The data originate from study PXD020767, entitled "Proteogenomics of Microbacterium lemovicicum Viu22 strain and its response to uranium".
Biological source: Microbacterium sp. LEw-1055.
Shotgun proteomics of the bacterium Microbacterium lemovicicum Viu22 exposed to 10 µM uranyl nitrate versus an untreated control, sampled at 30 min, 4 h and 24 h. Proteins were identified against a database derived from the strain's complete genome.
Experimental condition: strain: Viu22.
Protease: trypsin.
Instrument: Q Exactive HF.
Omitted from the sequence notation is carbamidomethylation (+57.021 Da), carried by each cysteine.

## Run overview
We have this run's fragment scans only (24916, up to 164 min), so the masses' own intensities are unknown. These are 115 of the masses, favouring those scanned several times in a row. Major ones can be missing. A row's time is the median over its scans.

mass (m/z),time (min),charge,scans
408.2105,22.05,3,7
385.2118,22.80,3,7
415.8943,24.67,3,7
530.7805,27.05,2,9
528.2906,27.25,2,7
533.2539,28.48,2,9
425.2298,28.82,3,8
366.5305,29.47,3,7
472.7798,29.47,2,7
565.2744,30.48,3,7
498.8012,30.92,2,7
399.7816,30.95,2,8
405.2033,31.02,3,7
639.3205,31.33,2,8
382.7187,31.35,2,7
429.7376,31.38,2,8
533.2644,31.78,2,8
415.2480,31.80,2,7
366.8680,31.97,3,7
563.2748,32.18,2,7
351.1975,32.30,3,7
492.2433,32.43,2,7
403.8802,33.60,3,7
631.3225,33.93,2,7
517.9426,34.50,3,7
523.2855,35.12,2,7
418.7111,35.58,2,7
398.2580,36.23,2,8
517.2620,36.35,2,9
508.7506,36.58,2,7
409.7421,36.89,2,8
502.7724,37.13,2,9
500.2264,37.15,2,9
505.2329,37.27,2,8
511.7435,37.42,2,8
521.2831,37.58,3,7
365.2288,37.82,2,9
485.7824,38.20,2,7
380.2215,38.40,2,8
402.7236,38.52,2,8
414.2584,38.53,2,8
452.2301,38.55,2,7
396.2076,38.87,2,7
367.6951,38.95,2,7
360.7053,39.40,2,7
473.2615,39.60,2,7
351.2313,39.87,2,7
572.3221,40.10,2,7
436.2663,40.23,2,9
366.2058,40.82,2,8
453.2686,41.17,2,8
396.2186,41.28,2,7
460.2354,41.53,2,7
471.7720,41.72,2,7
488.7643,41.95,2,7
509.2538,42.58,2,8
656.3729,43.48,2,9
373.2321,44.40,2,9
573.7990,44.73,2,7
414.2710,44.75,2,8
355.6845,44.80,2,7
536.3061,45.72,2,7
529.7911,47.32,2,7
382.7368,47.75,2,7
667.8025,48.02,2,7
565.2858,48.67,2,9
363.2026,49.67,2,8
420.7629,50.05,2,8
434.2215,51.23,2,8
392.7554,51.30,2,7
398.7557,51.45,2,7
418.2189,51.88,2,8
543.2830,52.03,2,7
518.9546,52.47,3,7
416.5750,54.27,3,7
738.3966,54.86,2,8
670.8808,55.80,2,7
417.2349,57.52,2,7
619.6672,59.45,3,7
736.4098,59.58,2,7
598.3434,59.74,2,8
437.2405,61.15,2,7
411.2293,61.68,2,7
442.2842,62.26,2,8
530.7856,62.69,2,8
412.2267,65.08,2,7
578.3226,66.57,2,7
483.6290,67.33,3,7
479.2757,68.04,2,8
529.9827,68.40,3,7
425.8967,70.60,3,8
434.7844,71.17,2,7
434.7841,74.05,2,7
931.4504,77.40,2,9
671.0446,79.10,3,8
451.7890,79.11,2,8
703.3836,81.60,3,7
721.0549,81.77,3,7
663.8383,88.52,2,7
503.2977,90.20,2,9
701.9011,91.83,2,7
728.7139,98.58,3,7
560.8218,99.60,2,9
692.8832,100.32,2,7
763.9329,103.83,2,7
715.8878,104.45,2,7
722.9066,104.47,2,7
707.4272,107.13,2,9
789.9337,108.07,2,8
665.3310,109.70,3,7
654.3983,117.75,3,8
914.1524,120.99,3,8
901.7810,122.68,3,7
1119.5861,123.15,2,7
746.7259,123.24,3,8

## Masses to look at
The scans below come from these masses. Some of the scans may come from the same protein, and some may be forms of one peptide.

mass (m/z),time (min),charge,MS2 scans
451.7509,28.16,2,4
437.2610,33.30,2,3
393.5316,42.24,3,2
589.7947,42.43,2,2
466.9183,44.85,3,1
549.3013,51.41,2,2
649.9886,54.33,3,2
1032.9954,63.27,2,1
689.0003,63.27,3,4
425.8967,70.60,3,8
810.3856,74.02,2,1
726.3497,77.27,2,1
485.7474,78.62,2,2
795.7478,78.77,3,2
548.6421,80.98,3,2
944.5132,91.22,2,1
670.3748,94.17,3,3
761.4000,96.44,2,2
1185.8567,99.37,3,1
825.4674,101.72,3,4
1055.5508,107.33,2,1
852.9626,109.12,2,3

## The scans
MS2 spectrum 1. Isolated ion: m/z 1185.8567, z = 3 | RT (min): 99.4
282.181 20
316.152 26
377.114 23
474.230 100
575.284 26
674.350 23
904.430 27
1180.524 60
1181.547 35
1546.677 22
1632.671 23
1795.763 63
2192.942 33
Rank 1: TVDTCAGEFPALTPYHYSSYDFETEVTPSDR (fairly high)
Fragment matches:
y4 474.230
y15 1795.763
y18 2192.942
y8 904.430
y5 575.284
b3 316.152
y14 1632.671
y6 674.350
internal DTC 377.114
internal PAL 282.181

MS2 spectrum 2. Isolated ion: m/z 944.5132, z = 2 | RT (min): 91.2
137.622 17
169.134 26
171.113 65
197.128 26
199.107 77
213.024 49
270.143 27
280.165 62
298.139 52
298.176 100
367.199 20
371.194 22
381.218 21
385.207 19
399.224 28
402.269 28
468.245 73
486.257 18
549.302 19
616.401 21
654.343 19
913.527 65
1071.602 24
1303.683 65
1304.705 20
Rank 1: TPVTSVTMSAPAETIAALK (high)
Fragment matches:
b3 298.176
b2 199.107
b5-H2O 468.245
y9 913.527
y13 1303.683
a2 171.113
b3-H2O 280.165
internal PAE 298.139
y4 402.269
b4 399.224
internal PV 197.128
internal PV-CO 169.134
y11 1071.602
y6 616.401
b4-H2O 381.218
internal PVTS 385.207
b5 486.257

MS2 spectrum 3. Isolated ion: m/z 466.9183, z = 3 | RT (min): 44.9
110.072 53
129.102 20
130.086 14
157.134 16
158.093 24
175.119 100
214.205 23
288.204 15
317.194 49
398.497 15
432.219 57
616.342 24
Rank 1: LSEHTTIALDAAR isolated at M+1 (fairly high)
Fragment matches:
y1 175.119
y4 432.219
Imm-H 110.072
y3 317.194
y1-NH3 158.093
y6 616.342

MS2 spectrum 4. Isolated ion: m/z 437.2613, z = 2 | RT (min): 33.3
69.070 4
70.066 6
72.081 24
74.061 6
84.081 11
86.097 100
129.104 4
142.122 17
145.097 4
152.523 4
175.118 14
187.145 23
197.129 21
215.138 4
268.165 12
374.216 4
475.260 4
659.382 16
Rank 1: ITALTAGAR (high)
Fragment matches:
Imm-L/I 86.097
a2 187.145
b2-H2O 197.129
y7 659.382
y1 175.118
b3-H2O 268.165
Imm-T 74.061
b2 215.138
y5 475.260
y4 374.216

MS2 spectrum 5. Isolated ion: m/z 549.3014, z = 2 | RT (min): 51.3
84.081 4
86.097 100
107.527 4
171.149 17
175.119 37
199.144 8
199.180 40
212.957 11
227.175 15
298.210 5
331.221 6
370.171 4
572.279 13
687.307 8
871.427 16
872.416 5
Rank 1: IIAIDANPDR (high)
Fragment matches:
Imm-L/I 86.097
a2 199.180
y1 175.119
y8 871.427
b2 227.175
y5 572.279
y6 687.307
b3 298.210
y3-NH3 370.171

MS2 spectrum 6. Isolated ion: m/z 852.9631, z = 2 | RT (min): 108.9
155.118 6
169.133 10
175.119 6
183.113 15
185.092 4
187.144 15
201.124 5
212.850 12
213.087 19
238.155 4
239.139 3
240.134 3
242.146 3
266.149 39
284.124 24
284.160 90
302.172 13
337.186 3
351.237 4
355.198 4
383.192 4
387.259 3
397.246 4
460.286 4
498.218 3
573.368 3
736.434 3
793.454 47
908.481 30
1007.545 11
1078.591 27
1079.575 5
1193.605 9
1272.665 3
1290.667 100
Rank 1: LSTLPDAVDGYIATLR (high)
Fragment matches:
y12 1290.667
b3-H2O 284.160
y7 793.454
y8 908.481
y10 1078.591
internal PDA 284.124
internal PD 213.087
b2-H2O 183.113
b3 302.172
y9 1007.545
y11 1193.605
y1 175.119
b2 201.124
internal PD-CO 185.092
y4 460.286
b4-H2O 397.246
internal PDAV 383.192
y6 736.434
y5 573.368
internal PDAVD 498.218
y12-H2O 1272.665

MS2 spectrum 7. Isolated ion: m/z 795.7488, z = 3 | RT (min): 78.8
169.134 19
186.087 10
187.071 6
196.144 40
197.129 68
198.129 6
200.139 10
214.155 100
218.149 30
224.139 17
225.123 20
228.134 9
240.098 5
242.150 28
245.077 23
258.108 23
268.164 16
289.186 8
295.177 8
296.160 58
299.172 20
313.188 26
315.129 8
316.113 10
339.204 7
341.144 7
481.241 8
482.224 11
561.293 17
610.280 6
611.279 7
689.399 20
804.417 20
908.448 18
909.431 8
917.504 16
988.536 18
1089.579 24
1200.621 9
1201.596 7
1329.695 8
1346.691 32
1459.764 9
Rank 1: QLAADEANLIEQTALDKNSAAAK (high)
Fragment matches:
a2 214.155
b3-NH3 296.160
y13 1346.691
y2 218.149
b2 242.150
b3 313.188
y11 1089.579
internal EQ 258.108
internal DE 245.077
y7 689.399
b2-NH3 225.123
internal ANL 299.172
y8 804.417
b9-H2O 908.448
y10 988.536
b2-H2O 224.139
y6 561.293
y9 917.504
b5-NH3 482.224
internal AN 186.087
internal ADE 316.113
y2-H2O 200.139
y14 1459.764
y12-NH3 1200.621
internal NL 228.134
b9-NH3 909.431
b5-H2O 481.241
b3-H2O 295.177
y3 289.186
internal EAN 315.129
b6-NH3 611.279
b6-H2O 610.280
internal AD 187.071
internal EQ-H2O 240.098

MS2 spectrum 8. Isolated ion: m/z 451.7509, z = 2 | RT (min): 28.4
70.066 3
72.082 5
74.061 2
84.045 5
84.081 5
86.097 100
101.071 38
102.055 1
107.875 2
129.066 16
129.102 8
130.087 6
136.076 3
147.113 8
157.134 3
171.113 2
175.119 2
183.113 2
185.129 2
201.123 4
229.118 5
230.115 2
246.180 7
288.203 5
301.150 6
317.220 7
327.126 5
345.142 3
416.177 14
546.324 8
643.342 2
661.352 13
Rank 1: GALDTQAVK (high)
Source protein: Small ribosomal subunit protein uS12 (rpsL, A0A147F007, Microbacterium testaceum)
Fragment matches:
Imm-L/I 86.097
a2 101.071
b2 129.066
internal DTQA 416.177
y6 661.352
y1 147.113
y1-H2O 129.102
y5 546.324
y3 317.220
y2 246.180
y1-NH3 130.087
internal TQA 301.150
Imm-K-NH3 84.081
Imm-Q-NH3 84.045
internal LD 229.118
Imm-V 72.082
internal LD-CO 201.123
internal AL-CO 157.134
internal DTQ 345.142
internal TQ 230.115
Imm-T 74.061
internal AV 171.113
internal AL 185.129
y6-H2O 643.342

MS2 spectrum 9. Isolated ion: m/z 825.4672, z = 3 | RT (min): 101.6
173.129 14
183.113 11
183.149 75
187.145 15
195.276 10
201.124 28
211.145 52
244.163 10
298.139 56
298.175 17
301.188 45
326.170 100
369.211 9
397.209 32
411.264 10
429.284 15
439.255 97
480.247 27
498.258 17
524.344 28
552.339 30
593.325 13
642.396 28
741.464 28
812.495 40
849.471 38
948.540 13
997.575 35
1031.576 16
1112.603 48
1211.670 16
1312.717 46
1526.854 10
Rank 1: LPIDIPAEVTITVDGQAVNVKGPK (high)
Fragment matches:
internal PID 326.170
b4 439.255
a2 183.149
internal PAE 298.139
b2 211.145
y11 1112.603
y13 1312.717
y3 301.188
y8 812.495
b8 849.471
y10 997.575
internal DIPA 397.209
b5 552.339
y6 642.396
internal VT 201.124
y7 741.464
a5 524.344
internal PAEVT 498.258
b10-H2O 1031.576
y12 1211.670
y4 429.284
internal VT-CO 173.129
b9 948.540
internal VT-H2O 183.113
y15 1526.854
y2 244.163

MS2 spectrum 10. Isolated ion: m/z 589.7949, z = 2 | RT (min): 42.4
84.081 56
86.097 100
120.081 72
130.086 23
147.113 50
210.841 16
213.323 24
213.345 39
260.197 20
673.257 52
Rank 1: DRDGNDVFLK (fairly high)
Fragment matches:
Imm-L/I 86.097
Imm-F 120.081
Imm-K-NH3 84.081
b6 673.257
y1 147.113
y1-NH3 130.086
y2 260.197

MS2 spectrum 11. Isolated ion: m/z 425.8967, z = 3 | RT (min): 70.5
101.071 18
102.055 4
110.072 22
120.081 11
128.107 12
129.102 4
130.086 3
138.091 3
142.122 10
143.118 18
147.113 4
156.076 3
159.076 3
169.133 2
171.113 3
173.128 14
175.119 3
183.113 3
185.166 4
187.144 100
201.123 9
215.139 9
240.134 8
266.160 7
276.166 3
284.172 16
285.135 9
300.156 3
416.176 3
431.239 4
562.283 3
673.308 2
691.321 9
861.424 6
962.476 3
Rank 1: TIVTGIEMFHK (high)
Fragment matches:
a2 187.144
Imm-H 110.072
internal GI-CO 143.118
y2 284.172
internal VT-CO 173.128
Imm-F 120.081
b2 215.139
y5 691.321
internal FH 285.135
internal VT 201.123
y2-H2O 266.160
y7 861.424
Imm-E 102.055
y1-H2O 129.102
y1 147.113
y3 431.239
y4 562.283
internal GIE 300.156
internal VT-H2O 183.113
internal GI 171.113
internal TG 159.076
y1-NH3 130.086
y8 962.476
internal MFH 416.176
y5-H2O 673.308

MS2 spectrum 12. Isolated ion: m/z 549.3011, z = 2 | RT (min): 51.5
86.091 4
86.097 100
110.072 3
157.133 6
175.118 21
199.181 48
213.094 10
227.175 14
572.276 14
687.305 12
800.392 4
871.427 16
The same precursor as scan 5 and at about the same time. Shared peaks include scan 5's b2, y1, y5, y6 and y8.
Rank 1: IIAIDANPDR (high)
Fragment matches:
Imm-L/I 86.097
a2 199.181
y1 175.118
y8 871.427
y5 572.276
b2 227.175
y6 687.305
y7 800.392

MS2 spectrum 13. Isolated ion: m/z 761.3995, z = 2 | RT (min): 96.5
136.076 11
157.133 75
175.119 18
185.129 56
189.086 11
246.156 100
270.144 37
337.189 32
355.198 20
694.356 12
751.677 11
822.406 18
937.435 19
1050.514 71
Rank 1: AITSVLDQFSVDAR (high)
Fragment matches:
y2 246.156
a2 157.133
y9 1050.514
b2 185.129
b4-H2O 355.198
y8 937.435
y7 822.406
y1 175.119
y6 694.356
internal TS 189.086

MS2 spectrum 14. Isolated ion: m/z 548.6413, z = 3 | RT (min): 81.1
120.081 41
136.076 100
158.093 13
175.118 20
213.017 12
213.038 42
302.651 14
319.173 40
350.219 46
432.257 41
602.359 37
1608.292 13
Rank 1: VLHIVTSYEGIISGR (fairly high)
Fragment matches:
Imm-Y 136.076
b3 350.219
y4 432.257
y3 319.173
y6 602.359
y1 175.118
y1-NH3 158.093

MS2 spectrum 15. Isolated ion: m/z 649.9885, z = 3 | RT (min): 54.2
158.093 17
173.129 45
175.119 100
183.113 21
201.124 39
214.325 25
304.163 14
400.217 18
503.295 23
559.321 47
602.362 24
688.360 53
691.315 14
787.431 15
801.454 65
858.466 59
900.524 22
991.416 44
Rank 1: FRDGSQENGVAVEAAIER (fairly high)
Fragment matches:
y1 175.119
y8 858.466
y6 688.360
y5 559.321
b9 991.416
y3-NH3 400.217
y1-NH3 158.093
y7 787.431
y2 304.163
b6 691.315
Further peaks fit a co-eluting peptide: VTAQVAQVGASLR, 2+, precursor 650.37. Ions: b2 201.124, y5 503.295, y6 602.362, y8 801.454, y9 900.524

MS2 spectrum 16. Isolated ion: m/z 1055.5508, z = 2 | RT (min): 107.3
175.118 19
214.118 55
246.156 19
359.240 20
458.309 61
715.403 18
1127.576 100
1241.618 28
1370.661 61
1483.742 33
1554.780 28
Rank 1: VNLGTAALENPEWAADVIAR (high)
Fragment matches:
y10 1127.576
y12 1370.661
y4 458.309
b2 214.118
y13 1483.742
y11 1241.618
y14 1554.780
y3 359.240
y1 175.118
y2 246.156
y7 715.403

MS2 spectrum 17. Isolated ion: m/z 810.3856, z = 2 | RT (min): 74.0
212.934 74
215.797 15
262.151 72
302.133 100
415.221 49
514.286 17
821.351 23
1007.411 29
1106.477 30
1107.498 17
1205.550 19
Rank 1: SDVIVVADSGNWDSR (fairly high)
Fragment matches:
b3 302.133
y2 262.151
b4 415.221
y10 1106.477
y9 1007.411
y7 821.351
y11 1205.550
b5 514.286

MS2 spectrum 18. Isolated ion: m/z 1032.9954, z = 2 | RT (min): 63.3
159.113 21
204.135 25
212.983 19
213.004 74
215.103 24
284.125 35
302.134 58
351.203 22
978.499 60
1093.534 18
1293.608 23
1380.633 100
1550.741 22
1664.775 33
Rank 1: VDSVNGLSAEDAGDRVEFGK (high)
Fragment matches:
y13 1380.633
y9 978.499
b3 302.134
b3-H2O 284.125
y16 1664.775
y2 204.135
b2 215.103
y12 1293.608
y15 1550.741
y3 351.203
y10 1093.534

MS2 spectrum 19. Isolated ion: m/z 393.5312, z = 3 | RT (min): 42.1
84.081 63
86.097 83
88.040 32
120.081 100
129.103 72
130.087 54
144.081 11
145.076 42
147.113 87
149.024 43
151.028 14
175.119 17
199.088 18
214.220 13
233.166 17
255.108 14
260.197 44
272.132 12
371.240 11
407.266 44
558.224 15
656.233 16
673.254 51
Same neutral mass as scan 10, at another charge and at about the same time. The peaks in common include that scan's b6, y1 and y2.
Rank 1: DRDGNDVFLK (high)
Fragment matches:
Imm-F 120.081
y1 147.113
Imm-L/I 86.097
y1-H2O 129.103
Imm-K-NH3 84.081
y1-NH3 130.087
b6 673.254
y3 407.266
y2 260.197
a1 88.040
b6-NH3 656.233
b5 558.224
b2-NH3 255.108
b2 272.132

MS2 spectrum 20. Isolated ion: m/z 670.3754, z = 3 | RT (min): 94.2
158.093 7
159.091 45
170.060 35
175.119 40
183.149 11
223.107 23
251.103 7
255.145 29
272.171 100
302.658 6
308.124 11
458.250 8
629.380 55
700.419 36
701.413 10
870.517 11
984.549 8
Rank 1: WGALRPGTSVNGLAPLFPR (fairly high)
Fragment matches:
y2 272.171
y5 629.380
Imm-W 159.091
y1 175.119
y6 700.419
y2-NH3 255.145
y8 870.517
y9 984.549
y1-NH3 158.093

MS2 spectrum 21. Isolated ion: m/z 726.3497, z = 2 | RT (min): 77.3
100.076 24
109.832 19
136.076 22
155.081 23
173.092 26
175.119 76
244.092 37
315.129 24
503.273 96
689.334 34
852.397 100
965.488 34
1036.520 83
Rank 1: ATDGAALYADAWAR (high)
Fragment matches:
y7 852.397
y4 503.273
y9 1036.520
y1 175.119
internal DGA 244.092
y6 689.334
y8 965.488
b2 173.092
internal DGAA 315.129
b2-H2O 155.081
Imm-Y 136.076

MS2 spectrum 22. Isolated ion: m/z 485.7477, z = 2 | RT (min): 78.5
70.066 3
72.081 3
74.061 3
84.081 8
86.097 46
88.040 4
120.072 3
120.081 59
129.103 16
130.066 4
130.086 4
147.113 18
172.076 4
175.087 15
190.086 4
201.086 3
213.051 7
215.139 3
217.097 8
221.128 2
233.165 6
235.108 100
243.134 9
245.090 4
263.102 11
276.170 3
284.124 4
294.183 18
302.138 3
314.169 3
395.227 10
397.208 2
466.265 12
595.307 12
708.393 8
Rank 1: DFIEATFK (high)
Fragment matches:
a2 235.108
Imm-F 120.081
Imm-L/I 86.097
y2 294.183
y1 147.113
y1-H2O 129.103
y4 466.265
y5 595.307
b2 263.102
y3 395.227
internal IE 243.134
y6 708.393
Imm-K-NH3 84.081
y1-NH3 130.086
a1 88.040
b2-H2O 245.090
internal IE-CO 215.139
y2-H2O 276.170
Imm-T 74.061
internal EA 201.086
internal IEA 314.169

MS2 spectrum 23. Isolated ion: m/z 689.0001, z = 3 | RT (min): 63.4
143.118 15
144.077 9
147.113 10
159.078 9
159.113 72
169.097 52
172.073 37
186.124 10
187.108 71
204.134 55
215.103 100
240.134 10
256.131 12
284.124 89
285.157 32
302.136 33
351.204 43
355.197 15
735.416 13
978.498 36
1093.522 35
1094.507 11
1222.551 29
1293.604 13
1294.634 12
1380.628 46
The same neutral mass as scan 18, in a different charge state and at about the same time. The peaks in common include scan 18's b2, b3, y2, y3, y9, y10, y12 and y13.
Rank 1: VDSVNGLSAEDAGDRVEFGK (high)
Fragment matches:
b2 215.103
b3-H2O 284.124
a2 187.108
y2 204.134
y13 1380.628
y3 351.204
internal NG 172.073
y9 978.498
y10 1093.522
b3 302.136
internal NGL 285.157
y11 1222.551
y6 735.416
y12 1293.604
y2-H2O 186.124
y1 147.113
internal SA 159.078
internal NG-CO 144.077

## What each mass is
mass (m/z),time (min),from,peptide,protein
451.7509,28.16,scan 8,GALDTQAVK,rpsL
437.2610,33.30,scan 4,ITALTAGAR,-
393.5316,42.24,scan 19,DRDGNDVFLK,-
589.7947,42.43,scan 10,DRDGNDVFLK,-
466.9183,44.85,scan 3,LSEHTTIALDAAR isolated at M+1,-
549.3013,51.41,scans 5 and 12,IIAIDANPDR,-
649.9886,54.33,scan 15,FRDGSQENGVAVEAAIER,-
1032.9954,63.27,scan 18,VDSVNGLSAEDAGDRVEFGK,-
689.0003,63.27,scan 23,VDSVNGLSAEDAGDRVEFGK,-
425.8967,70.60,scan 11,TIVTGIEMFHK,-
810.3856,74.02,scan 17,SDVIVVADSGNWDSR,-
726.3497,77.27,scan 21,ATDGAALYADAWAR,-
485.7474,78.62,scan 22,DFIEATFK,-
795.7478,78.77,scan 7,QLAADEANLIEQTALDKNSAAAK,-
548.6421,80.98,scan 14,VLHIVTSYEGIISGR,-
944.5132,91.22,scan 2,TPVTSVTMSAPAETIAALK,-
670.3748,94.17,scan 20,WGALRPGTSVNGLAPLFPR,-
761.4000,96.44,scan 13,AITSVLDQFSVDAR,-
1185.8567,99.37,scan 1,TVDTCAGEFPALTPYHYSSYDFETEVTPSDR,-
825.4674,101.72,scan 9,LPIDIPAEVTITVDGQAVNVKGPK,-
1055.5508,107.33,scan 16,VNLGTAALENPEWAADVIAR,-
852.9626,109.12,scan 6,LSTLPDAVDGYIATLR,-